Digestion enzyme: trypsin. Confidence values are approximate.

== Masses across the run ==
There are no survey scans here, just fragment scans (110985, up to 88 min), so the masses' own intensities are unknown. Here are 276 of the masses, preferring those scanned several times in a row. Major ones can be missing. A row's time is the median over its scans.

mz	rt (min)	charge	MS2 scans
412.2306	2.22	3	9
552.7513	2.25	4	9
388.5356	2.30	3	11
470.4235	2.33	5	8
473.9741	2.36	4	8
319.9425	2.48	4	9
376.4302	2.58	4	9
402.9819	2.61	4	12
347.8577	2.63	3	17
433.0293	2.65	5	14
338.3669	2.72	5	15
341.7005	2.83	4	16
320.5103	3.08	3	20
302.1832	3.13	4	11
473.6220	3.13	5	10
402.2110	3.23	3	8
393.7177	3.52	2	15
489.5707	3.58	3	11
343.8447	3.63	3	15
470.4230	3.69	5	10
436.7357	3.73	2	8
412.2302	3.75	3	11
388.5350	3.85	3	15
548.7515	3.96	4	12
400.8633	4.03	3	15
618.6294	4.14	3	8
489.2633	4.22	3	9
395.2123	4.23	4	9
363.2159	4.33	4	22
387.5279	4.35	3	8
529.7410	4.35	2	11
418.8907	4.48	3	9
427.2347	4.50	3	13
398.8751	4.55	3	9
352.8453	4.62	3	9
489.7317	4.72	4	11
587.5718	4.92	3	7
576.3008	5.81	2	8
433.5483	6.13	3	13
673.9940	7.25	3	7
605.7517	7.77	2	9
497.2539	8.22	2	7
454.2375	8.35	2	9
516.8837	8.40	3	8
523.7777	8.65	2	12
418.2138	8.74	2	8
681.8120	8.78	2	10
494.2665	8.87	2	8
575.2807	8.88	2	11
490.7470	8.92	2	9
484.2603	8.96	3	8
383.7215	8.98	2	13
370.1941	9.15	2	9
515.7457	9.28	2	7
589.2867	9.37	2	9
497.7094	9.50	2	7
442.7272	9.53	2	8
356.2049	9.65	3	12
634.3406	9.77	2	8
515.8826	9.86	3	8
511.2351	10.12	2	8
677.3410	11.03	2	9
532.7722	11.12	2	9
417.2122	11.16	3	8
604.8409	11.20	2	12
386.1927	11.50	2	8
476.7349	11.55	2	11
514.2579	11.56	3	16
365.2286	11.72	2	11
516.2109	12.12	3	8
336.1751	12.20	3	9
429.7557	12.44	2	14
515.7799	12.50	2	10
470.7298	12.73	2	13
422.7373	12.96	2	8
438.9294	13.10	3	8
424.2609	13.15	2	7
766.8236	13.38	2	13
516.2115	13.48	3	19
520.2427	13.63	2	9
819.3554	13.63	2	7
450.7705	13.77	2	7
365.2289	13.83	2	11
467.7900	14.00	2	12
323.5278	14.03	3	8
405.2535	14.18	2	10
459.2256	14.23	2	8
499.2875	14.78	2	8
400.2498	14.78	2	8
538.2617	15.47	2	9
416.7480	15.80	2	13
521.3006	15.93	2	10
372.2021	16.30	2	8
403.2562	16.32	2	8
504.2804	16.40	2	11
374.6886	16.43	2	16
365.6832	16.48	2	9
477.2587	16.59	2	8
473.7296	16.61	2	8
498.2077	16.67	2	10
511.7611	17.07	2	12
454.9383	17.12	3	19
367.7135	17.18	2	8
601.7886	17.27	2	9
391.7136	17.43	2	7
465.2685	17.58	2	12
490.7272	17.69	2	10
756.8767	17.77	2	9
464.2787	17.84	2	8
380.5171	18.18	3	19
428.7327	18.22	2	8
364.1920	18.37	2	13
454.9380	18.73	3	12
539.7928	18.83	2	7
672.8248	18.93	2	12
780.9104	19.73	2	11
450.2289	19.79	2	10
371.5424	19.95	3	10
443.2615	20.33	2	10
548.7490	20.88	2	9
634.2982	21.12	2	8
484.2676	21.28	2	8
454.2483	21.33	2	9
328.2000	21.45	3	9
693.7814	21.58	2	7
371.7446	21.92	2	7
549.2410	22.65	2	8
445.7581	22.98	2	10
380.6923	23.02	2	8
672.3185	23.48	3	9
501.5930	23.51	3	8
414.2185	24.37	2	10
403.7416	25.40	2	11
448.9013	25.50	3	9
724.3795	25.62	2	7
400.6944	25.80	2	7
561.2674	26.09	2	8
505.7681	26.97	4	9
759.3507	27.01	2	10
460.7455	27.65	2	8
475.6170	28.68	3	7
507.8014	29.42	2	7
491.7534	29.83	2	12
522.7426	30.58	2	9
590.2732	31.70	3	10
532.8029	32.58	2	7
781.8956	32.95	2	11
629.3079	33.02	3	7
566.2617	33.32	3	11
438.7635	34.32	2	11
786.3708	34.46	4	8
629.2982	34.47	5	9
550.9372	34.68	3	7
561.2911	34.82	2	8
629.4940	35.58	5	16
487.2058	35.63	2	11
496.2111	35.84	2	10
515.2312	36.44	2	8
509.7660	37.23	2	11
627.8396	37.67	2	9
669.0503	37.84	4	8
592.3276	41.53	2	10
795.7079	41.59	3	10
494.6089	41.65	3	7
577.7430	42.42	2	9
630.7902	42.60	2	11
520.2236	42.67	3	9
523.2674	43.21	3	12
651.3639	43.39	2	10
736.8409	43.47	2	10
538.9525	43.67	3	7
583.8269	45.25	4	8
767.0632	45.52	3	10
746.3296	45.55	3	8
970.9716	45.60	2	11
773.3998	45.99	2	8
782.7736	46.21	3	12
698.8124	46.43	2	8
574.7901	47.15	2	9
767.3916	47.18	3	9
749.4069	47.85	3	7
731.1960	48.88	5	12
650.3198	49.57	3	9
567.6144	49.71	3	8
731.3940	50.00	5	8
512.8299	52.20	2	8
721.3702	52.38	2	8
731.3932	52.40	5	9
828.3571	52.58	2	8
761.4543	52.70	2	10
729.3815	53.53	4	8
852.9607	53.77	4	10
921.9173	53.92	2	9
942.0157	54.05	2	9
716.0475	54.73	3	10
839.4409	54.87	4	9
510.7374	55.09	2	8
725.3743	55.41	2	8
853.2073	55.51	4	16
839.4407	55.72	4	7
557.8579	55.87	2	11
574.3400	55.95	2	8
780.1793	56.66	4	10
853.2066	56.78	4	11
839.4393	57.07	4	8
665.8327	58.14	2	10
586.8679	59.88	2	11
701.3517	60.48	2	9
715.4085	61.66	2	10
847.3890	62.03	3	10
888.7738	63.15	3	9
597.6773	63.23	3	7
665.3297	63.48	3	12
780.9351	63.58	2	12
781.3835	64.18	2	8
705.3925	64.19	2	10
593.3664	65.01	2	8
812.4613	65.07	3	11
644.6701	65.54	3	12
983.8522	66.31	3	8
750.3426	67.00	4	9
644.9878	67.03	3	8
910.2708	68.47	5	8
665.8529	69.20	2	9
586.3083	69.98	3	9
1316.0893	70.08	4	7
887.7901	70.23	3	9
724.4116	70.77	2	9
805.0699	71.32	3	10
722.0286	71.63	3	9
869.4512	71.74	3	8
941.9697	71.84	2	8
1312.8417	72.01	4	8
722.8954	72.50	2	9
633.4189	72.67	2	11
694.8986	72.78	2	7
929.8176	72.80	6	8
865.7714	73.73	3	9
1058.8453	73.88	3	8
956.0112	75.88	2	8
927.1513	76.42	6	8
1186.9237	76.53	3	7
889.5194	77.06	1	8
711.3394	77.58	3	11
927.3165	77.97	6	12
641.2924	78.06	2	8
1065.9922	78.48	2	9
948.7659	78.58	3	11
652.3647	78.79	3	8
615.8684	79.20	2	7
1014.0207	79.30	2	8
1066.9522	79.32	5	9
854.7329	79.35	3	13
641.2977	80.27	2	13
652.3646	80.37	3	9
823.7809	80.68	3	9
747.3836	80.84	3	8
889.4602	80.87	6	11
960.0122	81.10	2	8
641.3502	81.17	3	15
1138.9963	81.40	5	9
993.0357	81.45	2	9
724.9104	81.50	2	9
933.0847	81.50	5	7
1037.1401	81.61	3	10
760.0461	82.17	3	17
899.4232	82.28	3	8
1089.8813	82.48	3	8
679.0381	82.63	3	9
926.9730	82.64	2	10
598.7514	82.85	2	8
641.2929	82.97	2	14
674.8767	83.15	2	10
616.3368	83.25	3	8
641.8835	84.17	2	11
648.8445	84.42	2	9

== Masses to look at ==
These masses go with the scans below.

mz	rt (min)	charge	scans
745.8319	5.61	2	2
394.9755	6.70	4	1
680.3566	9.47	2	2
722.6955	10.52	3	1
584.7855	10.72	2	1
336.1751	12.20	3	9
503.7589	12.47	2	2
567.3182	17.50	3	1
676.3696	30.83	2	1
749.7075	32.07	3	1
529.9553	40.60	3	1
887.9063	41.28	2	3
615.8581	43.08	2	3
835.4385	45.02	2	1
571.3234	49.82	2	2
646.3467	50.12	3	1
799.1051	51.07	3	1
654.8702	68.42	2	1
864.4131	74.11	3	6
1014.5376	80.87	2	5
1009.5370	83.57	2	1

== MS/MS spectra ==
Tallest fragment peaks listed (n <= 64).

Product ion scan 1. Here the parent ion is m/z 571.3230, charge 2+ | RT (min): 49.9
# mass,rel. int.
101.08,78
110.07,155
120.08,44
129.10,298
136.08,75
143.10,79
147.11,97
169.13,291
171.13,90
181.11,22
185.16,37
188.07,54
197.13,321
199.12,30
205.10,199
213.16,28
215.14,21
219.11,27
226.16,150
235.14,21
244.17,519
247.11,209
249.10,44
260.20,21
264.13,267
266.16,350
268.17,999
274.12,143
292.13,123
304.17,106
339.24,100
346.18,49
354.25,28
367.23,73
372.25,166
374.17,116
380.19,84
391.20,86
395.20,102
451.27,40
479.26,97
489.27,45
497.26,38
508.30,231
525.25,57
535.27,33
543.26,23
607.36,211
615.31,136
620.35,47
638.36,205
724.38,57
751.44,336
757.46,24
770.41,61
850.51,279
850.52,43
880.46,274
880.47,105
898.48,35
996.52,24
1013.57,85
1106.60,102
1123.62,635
Best hit: QYVLEHKPK (0.99)
Interpreted peaks:
- 147.11: y1
- 244.17: y2
- 638.36: y5
- 751.44: y6
- 850.51: y7
- 1013.57: y8
- 292.13: b2
- 391.20: b3
- 898.48: b7
- 226.16: y2-18
- 354.25: y3-18
- 620.35: y5-18
- 274.12: b2-18
- 374.17: b3-17
- 615.31: b5-18
- 880.46: b7-18
- 489.27: b8-18^2
- 264.13: a2
- 380.19: int(LEH)
- 395.20: int(EHK)
- 479.26: int(VLEH)
- 110.07: immonium H
- 136.08: immonium Y

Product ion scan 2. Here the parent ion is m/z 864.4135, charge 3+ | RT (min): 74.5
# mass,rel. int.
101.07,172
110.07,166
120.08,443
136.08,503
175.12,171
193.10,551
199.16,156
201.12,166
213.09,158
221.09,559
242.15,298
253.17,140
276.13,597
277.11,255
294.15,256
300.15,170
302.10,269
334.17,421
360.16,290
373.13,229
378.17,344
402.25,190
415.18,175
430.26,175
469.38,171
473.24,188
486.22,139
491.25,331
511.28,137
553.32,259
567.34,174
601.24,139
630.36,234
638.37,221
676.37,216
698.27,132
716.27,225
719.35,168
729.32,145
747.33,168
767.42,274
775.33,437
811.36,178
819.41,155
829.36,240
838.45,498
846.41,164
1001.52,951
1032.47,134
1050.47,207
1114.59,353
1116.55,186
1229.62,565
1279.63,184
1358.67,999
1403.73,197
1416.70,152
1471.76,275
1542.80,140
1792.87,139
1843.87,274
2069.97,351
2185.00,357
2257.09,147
Best hit: GYLADDIDADAIEDIYAEAHAAIR (0.99)
Interpreted peaks:
- 175.12: y1
- 567.34: y5
- 638.37: y6
- 767.42: y7
- 838.45: y8
- 1001.52: y9
- 1114.59: y10
- 1229.62: y11
- 1358.67: y12
- 1471.76: y13
- 1542.80: y14
- 1843.87: y17
- 221.09: b2
- 334.17: b3
- 193.10: a2
- 300.15: int(LAD)
- 302.10: int(ADD)
- 373.13: int(DADA)
- 415.18: int(LADD)
- 110.07: immonium H
- 136.08: immonium Y

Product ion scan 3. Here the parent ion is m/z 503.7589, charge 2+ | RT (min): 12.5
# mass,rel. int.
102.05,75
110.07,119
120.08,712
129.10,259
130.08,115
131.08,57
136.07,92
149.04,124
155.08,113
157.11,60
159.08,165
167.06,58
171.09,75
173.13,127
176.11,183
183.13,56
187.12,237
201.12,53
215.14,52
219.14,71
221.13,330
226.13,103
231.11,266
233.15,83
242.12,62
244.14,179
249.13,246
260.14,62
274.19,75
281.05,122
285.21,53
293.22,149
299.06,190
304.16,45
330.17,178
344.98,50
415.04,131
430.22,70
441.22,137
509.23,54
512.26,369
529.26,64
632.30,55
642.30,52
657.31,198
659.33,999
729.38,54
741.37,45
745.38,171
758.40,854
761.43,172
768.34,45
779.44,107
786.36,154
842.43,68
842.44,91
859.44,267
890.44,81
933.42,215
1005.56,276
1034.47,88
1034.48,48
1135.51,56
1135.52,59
Best hit: FTVFAHER (0.99)
Interpreted peaks:
- 304.16: y2
- 441.22: y3
- 512.26: y4
- 659.33: y5
- 758.40: y6
- 859.44: y7
- 430.22: y7^2
- 249.13: b2
- 157.11: y1-18
- 642.30: y5-17
- 741.37: y6-17
- 231.11: b2-18
- 221.13: a2
- 201.12: int(TV)
- 102.05: immonium E
- 110.07: immonium H
- 120.08: immonium F

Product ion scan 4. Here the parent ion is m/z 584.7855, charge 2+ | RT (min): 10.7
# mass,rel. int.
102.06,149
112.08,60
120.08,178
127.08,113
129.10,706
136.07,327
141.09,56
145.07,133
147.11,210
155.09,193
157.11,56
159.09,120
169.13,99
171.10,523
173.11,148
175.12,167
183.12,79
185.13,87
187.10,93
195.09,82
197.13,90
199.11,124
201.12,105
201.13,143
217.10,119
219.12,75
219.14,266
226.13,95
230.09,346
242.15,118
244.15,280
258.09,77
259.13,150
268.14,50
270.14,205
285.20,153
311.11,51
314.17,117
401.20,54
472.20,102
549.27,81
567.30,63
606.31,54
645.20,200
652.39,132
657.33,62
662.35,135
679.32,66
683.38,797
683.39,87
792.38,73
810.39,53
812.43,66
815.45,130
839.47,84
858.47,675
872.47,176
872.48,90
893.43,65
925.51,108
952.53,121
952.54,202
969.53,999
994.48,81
Best hit: YM(ox)PVLTESGR (0.60)
Interpreted peaks:
- 175.12: y1
- 549.27: y5
- 662.35: y6
- 858.47: y8
- 311.11: b2
- 157.11: y1-18
- 102.06: immonium E
- 136.07: immonium Y

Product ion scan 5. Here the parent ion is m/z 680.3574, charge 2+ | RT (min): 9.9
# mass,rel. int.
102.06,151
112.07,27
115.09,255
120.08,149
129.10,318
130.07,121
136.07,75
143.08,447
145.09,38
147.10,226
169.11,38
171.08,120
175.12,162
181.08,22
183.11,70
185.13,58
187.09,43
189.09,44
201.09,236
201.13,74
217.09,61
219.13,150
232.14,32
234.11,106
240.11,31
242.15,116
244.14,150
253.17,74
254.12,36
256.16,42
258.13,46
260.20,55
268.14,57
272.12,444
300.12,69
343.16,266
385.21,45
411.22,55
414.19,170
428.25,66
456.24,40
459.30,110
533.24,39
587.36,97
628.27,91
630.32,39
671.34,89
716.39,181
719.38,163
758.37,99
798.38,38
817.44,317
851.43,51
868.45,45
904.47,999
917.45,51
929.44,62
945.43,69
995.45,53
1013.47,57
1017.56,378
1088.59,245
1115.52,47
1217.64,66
Best hit: AAEALSTEQAQIK (0.99)
Interpreted peaks:
- 260.20: y2
- 459.30: y4
- 587.36: y5
- 716.39: y6
- 817.44: y7
- 904.47: y8
- 1017.56: y9
- 1088.59: y10
- 1217.64: y11
- 143.08: b2
- 272.12: b3
- 343.16: b4
- 456.24: b5
- 115.09: a2
- 428.25: a5
- 189.09: int(ST)
- 385.21: int(AEAL)
- 102.06: immonium E

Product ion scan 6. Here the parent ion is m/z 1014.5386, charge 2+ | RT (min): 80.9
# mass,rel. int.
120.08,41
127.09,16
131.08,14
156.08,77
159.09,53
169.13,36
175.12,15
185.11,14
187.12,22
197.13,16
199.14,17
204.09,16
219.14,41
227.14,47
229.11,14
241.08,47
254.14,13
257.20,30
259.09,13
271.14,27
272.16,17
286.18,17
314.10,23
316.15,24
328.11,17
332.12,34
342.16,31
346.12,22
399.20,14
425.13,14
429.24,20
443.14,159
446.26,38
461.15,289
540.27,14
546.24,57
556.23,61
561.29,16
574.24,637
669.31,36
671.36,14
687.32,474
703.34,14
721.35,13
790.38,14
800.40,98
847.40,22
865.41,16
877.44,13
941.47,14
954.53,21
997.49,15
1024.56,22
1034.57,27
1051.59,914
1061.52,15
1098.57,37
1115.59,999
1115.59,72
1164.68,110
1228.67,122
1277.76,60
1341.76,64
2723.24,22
Best hit: (ac)-SESDLLLIPGPIM(ox)VSSGVR (0.90)
Interpreted peaks:
- 175.12: y1
- 1115.59: y11
- 1228.67: y12
- 1341.76: y13
- 259.09: b2
- 346.12: b3
- 461.15: b4
- 574.24: b5
- 687.32: b6
- 800.40: b7
- 1051.59: y11-64
- 1098.57: y11-17
- 1164.68: y12-64
- 1277.76: y13-64
- 241.08: b2-18
- 328.11: b3-18
- 443.14: b4-18
- 669.31: b6-18
- 546.24: a5
- 316.15: int(SDL)

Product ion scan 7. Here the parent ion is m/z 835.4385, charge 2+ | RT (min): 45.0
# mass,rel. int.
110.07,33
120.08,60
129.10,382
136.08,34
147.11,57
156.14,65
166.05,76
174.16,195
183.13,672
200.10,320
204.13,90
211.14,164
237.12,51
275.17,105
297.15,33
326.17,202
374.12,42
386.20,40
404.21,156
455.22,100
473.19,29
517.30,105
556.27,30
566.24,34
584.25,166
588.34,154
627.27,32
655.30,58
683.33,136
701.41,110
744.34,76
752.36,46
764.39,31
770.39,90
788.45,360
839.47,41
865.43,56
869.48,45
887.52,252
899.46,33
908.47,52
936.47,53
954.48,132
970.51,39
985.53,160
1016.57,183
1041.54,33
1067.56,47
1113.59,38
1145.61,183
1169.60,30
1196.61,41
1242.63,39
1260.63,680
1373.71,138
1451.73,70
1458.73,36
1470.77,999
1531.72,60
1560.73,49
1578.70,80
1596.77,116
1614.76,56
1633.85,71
Best hit: AQPIDEEVSLAIE(me)GGK (0.40)
Interpreted peaks:
- 204.13: y2
- 404.21: y4
- 517.30: y5
- 588.34: y6
- 788.45: y8
- 887.52: y9
- 1016.57: y10
- 1145.61: y11
- 1260.63: y12
- 1373.71: y13
- 1470.77: y14
- 200.10: b2
- 297.15: b3
- 129.10: y1-18
- 386.20: y4-18
- 1242.63: y12-18
- 211.14: int(PI)
- 326.17: int(PID)
- 374.12: int(DEE)
- 455.22: int(PIDE)
- 473.19: int(DEEV)
- 584.25: int(PIDEE)
- 683.33: int(PIDEEV)

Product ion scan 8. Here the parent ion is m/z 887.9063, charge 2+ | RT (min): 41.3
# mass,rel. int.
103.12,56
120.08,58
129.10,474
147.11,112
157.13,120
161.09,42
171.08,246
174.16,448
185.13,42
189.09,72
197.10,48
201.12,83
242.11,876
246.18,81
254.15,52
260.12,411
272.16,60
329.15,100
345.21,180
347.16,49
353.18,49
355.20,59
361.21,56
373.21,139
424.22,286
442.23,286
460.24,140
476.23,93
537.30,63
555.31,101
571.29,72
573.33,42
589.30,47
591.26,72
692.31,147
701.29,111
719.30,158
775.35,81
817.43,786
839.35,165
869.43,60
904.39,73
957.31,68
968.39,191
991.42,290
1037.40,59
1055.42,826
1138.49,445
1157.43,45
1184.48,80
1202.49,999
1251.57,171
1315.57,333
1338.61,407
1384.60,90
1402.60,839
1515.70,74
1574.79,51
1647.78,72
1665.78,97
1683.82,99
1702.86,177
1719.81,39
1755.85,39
Best hit: STAISLFSEM(ox)TDDDVK (0.99)
Interpreted peaks:
- 147.11: y1
- 246.18: y2
- 361.21: y3
- 476.23: y4
- 591.26: y5
- 692.31: y6
- 839.35: y7
- 968.39: y8
- 1055.42: y9
- 1202.49: y10
- 1315.57: y11
- 1402.60: y12
- 1515.70: y13
- 189.09: b2
- 260.12: b3
- 373.21: b4
- 460.24: b5
- 129.10: y1-18
- 775.35: y7-64
- 904.39: y8-64
- 991.42: y9-64
- 1037.40: y9-18
- 1138.49: y10-64
- 1184.48: y10-18
- 1251.57: y11-64
- 1338.61: y12-64
- 1384.60: y12-18
- 171.08: b2-18
- 242.11: b3-18
- 355.20: b4-18
- 442.23: b5-18
- 555.31: b6-18
- 161.09: a2
- 345.21: a4
- 157.13: int(AI-28)
- 185.13: int(AI)
- 201.12: int(IS)
- 254.15: int(AIS-18)
- 272.16: int(AIS)
- 120.08: immonium F

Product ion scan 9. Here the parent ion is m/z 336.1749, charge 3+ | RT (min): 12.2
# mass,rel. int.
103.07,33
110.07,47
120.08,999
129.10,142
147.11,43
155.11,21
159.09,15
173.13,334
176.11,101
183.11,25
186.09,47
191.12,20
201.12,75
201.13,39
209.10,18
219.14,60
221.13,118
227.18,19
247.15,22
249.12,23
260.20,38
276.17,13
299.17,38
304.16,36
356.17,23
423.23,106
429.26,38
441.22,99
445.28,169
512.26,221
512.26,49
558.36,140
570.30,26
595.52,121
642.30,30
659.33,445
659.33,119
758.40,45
The same neutral mass as scan 3, at another charge and at about the same time. Recurring here: scan 3's b2, y2, y3, y4, y5 and y6.
Best hit: FTVFAHER (0.99)
Interpreted peaks:
- 304.16: y2
- 441.22: y3
- 512.26: y4
- 659.33: y5
- 758.40: y6
- 249.12: b2
- 642.30: y5-17
- 173.13: int(TV-28)
- 183.11: int(TV-18)
- 201.12: int(TV)
- 209.10: int(AH)
- 356.17: int(FAH)
- 110.07: immonium H
- 120.08: immonium F

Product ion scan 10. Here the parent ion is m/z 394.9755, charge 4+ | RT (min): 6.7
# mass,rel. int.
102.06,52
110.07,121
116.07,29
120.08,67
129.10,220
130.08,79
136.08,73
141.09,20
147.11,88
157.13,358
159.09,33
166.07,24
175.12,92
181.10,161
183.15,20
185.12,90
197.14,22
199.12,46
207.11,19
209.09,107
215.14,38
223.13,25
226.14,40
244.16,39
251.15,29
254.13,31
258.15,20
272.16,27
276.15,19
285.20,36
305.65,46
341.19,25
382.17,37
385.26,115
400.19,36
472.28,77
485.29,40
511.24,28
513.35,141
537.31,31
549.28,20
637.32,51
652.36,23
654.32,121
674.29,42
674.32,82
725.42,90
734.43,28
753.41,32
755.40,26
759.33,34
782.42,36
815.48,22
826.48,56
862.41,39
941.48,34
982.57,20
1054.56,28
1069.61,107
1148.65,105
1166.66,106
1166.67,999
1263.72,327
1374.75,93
Best hit: AIEPPSRPTDKPLR (0.99)
Interpreted peaks:
- 175.12: y1
- 385.26: y3
- 513.35: y4
- 826.48: y7
- 982.57: y8
- 1069.61: y9
- 1166.67: y10
- 1263.72: y11
- 1148.65: y10-18
- 1374.75: y12-18
- 157.13: a2
- 652.36: int(PTDKPL)
- 654.32: int(PSRPTD)

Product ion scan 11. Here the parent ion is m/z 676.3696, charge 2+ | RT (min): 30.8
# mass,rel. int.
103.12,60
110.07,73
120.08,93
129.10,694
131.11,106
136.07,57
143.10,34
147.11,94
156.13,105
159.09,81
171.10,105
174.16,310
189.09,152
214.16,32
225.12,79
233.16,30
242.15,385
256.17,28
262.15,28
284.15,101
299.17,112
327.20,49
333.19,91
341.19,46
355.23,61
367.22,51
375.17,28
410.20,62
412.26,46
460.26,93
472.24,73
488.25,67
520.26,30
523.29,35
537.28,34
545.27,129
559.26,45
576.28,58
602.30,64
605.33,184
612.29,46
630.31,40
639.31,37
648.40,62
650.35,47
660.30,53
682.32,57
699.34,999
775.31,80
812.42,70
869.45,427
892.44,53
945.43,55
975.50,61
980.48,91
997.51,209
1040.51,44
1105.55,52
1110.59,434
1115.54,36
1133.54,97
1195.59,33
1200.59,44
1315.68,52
Best hit: IQLQGLPGPDASR (0.99)
Interpreted peaks:
- 262.15: y2
- 333.19: y3
- 545.27: y5
- 602.30: y6
- 699.34: y7
- 812.42: y8
- 869.45: y9
- 997.51: y10
- 1110.59: y11
- 242.15: b2
- 355.23: b3
- 682.32: y7-17
- 980.48: y10-17
- 225.12: b2-17
- 523.29: b5-17
- 214.16: a2
- 412.26: int(LQGL)

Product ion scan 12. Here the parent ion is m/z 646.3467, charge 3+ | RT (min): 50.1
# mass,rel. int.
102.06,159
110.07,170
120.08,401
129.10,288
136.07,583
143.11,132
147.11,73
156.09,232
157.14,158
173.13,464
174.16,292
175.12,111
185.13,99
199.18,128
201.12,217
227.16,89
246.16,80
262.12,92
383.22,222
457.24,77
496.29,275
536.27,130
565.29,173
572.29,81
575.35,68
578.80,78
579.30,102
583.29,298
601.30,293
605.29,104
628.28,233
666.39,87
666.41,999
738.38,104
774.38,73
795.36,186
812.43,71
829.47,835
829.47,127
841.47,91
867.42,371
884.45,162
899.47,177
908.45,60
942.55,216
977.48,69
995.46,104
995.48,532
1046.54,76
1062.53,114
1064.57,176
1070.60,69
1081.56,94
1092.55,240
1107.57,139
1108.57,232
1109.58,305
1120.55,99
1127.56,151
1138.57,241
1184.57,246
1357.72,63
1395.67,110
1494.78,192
Best hit: SIIEHSAEQLYGLIHAR (0.99)
Interpreted peaks:
- 175.12: y1
- 246.16: y2
- 383.22: y3
- 666.41: y6
- 829.47: y7
- 942.55: y8
- 1357.72: y12
- 1494.78: y13
- 201.12: b2
- 738.38: b7
- 867.42: b8
- 995.48: b9
- 1108.57: b10
- 977.48: b9-18
- 173.13: a2
- 102.06: immonium E
- 110.07: immonium H
- 136.07: immonium Y
- 1109.58: b10 M+1

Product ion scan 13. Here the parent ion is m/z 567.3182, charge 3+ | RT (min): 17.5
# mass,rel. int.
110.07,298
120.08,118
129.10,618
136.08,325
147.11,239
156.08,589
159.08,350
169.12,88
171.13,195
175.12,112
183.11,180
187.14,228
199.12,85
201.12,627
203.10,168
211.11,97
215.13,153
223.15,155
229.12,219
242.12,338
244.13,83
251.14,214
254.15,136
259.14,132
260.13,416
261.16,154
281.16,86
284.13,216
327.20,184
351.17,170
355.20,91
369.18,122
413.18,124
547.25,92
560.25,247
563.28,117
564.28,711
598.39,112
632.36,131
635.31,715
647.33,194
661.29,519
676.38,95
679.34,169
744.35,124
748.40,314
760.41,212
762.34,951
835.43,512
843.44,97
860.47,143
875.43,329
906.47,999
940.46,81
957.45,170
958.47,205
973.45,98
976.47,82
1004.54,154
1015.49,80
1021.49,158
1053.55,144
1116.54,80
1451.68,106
Best hit: WFRPEQEKPAAVLK at M+1 (0.50)
Interpreted peaks:
- 147.11: y1
- 598.39: y6
- 973.45: b7
- 635.31: b10^2
- 129.10: y1-18
- 120.08: immonium F

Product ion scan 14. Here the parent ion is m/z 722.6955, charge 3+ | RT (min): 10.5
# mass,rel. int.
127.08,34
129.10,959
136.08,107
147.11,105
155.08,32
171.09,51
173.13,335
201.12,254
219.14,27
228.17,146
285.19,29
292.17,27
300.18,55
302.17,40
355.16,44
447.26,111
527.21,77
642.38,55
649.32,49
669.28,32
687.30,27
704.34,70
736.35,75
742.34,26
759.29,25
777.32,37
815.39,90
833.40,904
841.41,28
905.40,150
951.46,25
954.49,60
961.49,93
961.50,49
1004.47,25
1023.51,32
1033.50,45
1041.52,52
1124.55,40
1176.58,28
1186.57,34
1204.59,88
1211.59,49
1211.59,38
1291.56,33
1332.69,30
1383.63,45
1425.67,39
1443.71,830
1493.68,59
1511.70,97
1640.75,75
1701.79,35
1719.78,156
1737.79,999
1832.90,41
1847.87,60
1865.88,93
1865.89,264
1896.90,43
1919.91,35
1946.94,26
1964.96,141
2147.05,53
Best hit: SIVKPEEGDSYKPSSDGGSVK (0.90)
Interpreted peaks:
- 447.26: y5
- 649.32: y7
- 736.35: y8
- 833.40: y9
- 961.49: y10
- 1124.55: y11
- 1211.59: y12
- 1383.63: y14
- 201.12: b2
- 1719.78: b16
- 129.10: y1-18
- 228.17: y2-18
- 815.39: y9-18
- 1701.79: b16-18
- 173.13: a2
- 136.08: immonium Y

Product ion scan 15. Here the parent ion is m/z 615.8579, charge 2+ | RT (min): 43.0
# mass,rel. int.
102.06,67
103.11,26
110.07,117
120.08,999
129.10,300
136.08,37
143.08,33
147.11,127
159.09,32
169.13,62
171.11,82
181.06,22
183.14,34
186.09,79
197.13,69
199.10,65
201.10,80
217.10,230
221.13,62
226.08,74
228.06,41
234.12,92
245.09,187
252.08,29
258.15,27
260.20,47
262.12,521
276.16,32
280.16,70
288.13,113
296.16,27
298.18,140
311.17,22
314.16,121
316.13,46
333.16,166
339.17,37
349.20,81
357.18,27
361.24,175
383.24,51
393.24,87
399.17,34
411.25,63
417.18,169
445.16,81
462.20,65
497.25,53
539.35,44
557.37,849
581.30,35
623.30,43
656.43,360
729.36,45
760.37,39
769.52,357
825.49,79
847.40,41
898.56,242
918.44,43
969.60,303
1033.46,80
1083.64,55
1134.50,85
Best hit: FNAEIVPVTIK (0.99)
Interpreted peaks:
- 147.11: y1
- 260.20: y2
- 361.24: y3
- 557.37: y5
- 656.43: y6
- 769.52: y7
- 898.56: y8
- 969.60: y9
- 1083.64: y10
- 262.12: b2
- 333.16: b3
- 462.20: b4
- 129.10: y1-18
- 539.35: y5-18
- 245.09: b2-17
- 316.13: b3-17
- 234.12: a2
- 186.09: int(NA)
- 197.13: int(VP)
- 280.16: int(PVT-18)
- 298.18: int(PVT)
- 102.06: immonium E
- 120.08: immonium F

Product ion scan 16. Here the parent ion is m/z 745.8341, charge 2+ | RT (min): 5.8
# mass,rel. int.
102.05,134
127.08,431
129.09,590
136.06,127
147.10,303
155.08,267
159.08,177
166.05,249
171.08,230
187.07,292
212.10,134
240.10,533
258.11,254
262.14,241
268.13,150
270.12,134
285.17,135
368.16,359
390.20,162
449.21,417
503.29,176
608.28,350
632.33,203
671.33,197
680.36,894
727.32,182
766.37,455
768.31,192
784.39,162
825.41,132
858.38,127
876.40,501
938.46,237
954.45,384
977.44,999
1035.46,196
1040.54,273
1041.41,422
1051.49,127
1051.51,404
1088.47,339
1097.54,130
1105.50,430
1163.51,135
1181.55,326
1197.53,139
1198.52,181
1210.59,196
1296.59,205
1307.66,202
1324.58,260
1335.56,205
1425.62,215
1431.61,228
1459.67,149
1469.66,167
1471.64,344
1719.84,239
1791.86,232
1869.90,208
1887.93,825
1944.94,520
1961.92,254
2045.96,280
Best hit: EQQQTEDELQDK (0.99)
Interpreted peaks:
- 262.14: y2
- 390.20: y3
- 503.29: y4
- 632.33: y5
- 876.40: y7
- 977.44: y8
- 1105.50: y9
- 858.38: y7-18
- 1088.47: y9-17
- 608.28: y10-18^2
- 240.10: b2-18
- 368.16: b3-18

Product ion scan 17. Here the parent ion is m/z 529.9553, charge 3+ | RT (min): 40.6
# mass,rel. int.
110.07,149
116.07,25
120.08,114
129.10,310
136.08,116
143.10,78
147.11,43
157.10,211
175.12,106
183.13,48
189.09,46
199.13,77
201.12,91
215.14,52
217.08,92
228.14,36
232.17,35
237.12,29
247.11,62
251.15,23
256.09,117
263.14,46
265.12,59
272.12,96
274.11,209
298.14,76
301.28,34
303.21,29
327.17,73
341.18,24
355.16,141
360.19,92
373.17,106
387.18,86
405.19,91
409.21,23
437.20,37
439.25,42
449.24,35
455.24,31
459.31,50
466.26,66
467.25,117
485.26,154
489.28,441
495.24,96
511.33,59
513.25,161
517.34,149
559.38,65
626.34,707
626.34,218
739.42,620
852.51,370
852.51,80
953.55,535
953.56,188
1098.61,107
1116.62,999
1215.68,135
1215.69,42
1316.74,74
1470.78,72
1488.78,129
Best hit: VGDTVYTLLHGASVR (0.99)
Interpreted peaks:
- 175.12: y1
- 489.28: y5
- 626.34: y6
- 739.42: y7
- 852.51: y8
- 953.55: y9
- 1116.62: y10
- 1215.69: y11
- 1316.74: y12
- 1488.78: y14
- 272.12: b3
- 373.17: b4
- 1098.61: y10-18
- 1470.78: y14-18
- 355.16: b4-18
- 129.10: a2
- 189.09: int(DT-28)
- 201.12: int(TV)
- 215.14: int(TL)
- 217.08: int(DT)
- 237.12: int(YT-28)
- 247.11: int(YT-18)
- 251.15: int(LH)
- 263.14: int(VY)
- 265.12: int(YT)
- 110.07: immonium H
- 136.08: immonium Y

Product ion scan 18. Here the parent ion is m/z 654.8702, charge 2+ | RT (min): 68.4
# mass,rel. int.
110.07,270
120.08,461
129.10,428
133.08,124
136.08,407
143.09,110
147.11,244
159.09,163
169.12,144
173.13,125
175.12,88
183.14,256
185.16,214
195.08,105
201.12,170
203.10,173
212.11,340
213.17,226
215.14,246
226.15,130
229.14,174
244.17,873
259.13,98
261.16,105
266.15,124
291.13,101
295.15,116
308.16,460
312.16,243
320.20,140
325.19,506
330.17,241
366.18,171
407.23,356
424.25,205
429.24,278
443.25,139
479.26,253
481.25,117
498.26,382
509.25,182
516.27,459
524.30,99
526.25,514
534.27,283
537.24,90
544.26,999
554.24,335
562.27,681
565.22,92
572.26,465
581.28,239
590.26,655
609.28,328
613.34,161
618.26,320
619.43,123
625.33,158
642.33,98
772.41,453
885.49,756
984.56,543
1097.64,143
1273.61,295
Best hit: NPLVIFFAYPK (0.99)
Interpreted peaks:
- 147.11: y1
- 244.17: y2
- 407.23: y3
- 625.33: y5
- 772.41: y6
- 885.49: y7
- 443.25: y7^2
- 984.56: y8
- 1097.64: y9
- 325.19: b3
- 424.25: b4
- 129.10: y1-18
- 226.15: y2-18
- 195.08: b2-17
- 308.16: b3-17
- 366.18: int(FFA)
- 479.26: int(IFFA)
- 120.08: immonium F
- 136.08: immonium Y

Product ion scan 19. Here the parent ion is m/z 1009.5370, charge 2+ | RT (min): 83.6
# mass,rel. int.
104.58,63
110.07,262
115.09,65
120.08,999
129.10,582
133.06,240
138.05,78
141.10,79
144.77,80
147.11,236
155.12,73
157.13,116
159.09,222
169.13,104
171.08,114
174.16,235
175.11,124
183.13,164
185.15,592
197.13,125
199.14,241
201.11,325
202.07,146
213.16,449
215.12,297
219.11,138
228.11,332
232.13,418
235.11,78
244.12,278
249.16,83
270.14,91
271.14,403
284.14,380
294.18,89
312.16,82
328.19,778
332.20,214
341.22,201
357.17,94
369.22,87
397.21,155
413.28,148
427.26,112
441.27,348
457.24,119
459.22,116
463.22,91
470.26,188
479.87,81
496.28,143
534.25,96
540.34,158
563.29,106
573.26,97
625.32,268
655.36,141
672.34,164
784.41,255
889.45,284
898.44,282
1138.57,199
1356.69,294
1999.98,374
Best hit: IVDLVDELDKDTVFALVN (0.99)
Interpreted peaks:
- 133.06: y1
- 232.13: y2
- 213.16: b2
- 328.19: b3
- 441.27: b4
- 540.34: b5
- 655.36: b6
- 784.41: b7
- 1356.69: b12
- 413.28: a4
- 332.20: int(FAL)
- 427.26: int(VDLV)
- 463.22: int(DTVF)
- 120.08: immonium F

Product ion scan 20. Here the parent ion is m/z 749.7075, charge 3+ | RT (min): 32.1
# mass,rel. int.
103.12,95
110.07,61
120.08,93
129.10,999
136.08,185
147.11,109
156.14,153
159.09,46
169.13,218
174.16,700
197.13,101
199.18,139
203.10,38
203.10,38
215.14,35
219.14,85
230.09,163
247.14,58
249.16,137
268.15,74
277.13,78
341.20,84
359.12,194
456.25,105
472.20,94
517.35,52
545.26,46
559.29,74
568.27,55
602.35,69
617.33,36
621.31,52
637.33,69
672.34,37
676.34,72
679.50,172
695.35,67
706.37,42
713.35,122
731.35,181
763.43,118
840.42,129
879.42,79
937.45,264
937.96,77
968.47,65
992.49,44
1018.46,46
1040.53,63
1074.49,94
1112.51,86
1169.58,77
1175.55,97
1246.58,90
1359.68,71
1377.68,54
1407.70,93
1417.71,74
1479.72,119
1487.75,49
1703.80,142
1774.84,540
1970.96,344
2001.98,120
Best hit: LYPVASEQLATHGQDFESVR (0.99)
Interpreted peaks:
- 637.33: y5
- 937.45: y8
- 1074.49: y9
- 1175.55: y10
- 1246.58: y11
- 1359.68: y12
- 1487.75: y13
- 1703.80: y15
- 1774.84: y16
- 1970.96: y18
- 879.42: b16^2
- 249.16: a2
- 110.07: immonium H
- 120.08: immonium F
- 136.08: immonium Y

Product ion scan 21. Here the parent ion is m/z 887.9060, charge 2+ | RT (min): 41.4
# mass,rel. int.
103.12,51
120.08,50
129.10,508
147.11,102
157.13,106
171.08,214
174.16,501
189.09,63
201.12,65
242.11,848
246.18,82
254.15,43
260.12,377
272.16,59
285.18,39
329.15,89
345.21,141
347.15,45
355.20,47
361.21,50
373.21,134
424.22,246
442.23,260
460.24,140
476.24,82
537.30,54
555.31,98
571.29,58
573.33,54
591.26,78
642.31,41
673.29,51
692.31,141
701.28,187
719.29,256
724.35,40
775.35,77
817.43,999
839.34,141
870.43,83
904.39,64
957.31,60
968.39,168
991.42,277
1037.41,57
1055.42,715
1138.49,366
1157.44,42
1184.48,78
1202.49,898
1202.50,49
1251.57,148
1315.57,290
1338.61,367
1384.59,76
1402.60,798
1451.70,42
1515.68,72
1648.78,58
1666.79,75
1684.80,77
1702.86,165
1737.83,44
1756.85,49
The same precursor as scan 8 and at about the same time. Shared peaks include scan 8's y6, y7, y8, y9, y10, y11, y12 and y13.
Best hit: STAISLFSEM(ox)TDDDVK (0.99)
Interpreted peaks:
- 147.11: y1
- 246.18: y2
- 361.21: y3
- 476.24: y4
- 591.26: y5
- 692.31: y6
- 839.34: y7
- 968.39: y8
- 1055.42: y9
- 1202.49: y10
- 1315.57: y11
- 1402.60: y12
- 1515.68: y13
- 189.09: b2
- 260.12: b3
- 373.21: b4
- 460.24: b5
- 573.33: b6
- 129.10: y1-18
- 775.35: y7-64
- 904.39: y8-64
- 991.42: y9-64
- 1037.41: y9-18
- 1138.49: y10-64
- 1184.48: y10-18
- 1251.57: y11-64
- 1338.61: y12-64
- 1384.59: y12-18
- 171.08: b2-18
- 242.11: b3-18
- 442.23: b5-18
- 555.31: b6-18
- 345.21: a4
- 201.12: int(IS)
- 254.15: int(AIS-18)
- 272.16: int(AIS)
- 120.08: immonium F

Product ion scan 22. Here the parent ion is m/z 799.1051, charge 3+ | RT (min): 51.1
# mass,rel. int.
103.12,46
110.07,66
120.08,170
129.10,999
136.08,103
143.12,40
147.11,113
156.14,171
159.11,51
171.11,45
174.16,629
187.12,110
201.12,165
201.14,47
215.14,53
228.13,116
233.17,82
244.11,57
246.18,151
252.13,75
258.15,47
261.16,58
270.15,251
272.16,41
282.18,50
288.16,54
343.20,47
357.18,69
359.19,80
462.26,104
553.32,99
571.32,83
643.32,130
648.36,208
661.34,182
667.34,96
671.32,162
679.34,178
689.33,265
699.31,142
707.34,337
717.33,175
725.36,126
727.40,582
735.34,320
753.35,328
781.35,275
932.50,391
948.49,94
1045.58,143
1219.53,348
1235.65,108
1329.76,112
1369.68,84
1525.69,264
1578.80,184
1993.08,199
Best hit: ISSIAVIDHQGNLLGNISVTDVK at M+2 (0.98)
Interpreted peaks:
- 147.11: y1
- 246.18: y2
- 462.26: y4
- 648.36: y6
- 932.50: y9
- 1045.58: y10
- 1329.76: y13
- 1993.08: y19
- 201.12: b2
- 288.16: b3
- 1235.65: b12
- 129.10: y1-18
- 343.20: y3-18
- 272.16: y5-18^2
- 270.15: b3-18
- 359.19: int(SSIA)
- 110.07: immonium H

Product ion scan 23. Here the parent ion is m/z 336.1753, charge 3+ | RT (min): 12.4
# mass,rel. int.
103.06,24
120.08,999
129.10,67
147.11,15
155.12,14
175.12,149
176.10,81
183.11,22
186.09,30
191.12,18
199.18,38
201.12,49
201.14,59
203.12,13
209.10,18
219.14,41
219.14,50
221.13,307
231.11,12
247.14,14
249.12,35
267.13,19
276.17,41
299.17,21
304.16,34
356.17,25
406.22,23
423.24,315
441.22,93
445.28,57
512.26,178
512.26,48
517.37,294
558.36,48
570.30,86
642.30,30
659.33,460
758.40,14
The same neutral mass as scan 3, in a different charge state and at about the same time. Shared peaks include that scan's b2, y2, y3, y4, y5 and y6.
Best hit: FTVFAHER (0.99)
Interpreted peaks:
- 175.12: y1
- 304.16: y2
- 441.22: y3
- 512.26: y4
- 659.33: y5
- 758.40: y6
- 249.12: b2
- 642.30: y5-17
- 231.11: b2-18
- 221.13: a2
- 183.11: int(TV-18)
- 201.12: int(TV)
- 209.10: int(AH)
- 247.14: int(VF)
- 356.17: int(FAH)
- 120.08: immonium F

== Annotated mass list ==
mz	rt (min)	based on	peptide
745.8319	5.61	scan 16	EQQQTEDELQDK
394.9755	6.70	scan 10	AIEPPSRPTDKPLR
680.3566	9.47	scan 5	AAEALSTEQAQIK
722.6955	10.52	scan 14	SIVKPEEGDSYKPSSDGGSVK
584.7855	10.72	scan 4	YM(ox)PVLTESGR (uncertain)
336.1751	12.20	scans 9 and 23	FTVFAHER
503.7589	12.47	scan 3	FTVFAHER
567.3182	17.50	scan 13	WFRPEQEKPAAVLK at M+1 (uncertain)
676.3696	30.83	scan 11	IQLQGLPGPDASR
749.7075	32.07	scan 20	LYPVASEQLATHGQDFESVR
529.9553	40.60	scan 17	VGDTVYTLLHGASVR
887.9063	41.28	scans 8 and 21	STAISLFSEM(ox)TDDDVK
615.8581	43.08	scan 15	FNAEIVPVTIK
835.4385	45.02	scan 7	AQPIDEEVSLAIE(me)GGK (only a guess)
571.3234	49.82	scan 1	QYVLEHKPK
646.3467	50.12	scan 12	SIIEHSAEQLYGLIHAR
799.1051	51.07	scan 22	ISSIAVIDHQGNLLGNISVTDVK at M+2
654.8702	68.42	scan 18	NPLVIFFAYPK
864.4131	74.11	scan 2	GYLADDIDADAIEDIYAEAHAAIR
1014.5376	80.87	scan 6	(ac)-SESDLLLIPGPIM(ox)VSSGVR
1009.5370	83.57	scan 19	IVDLVDELDKDTVFALVN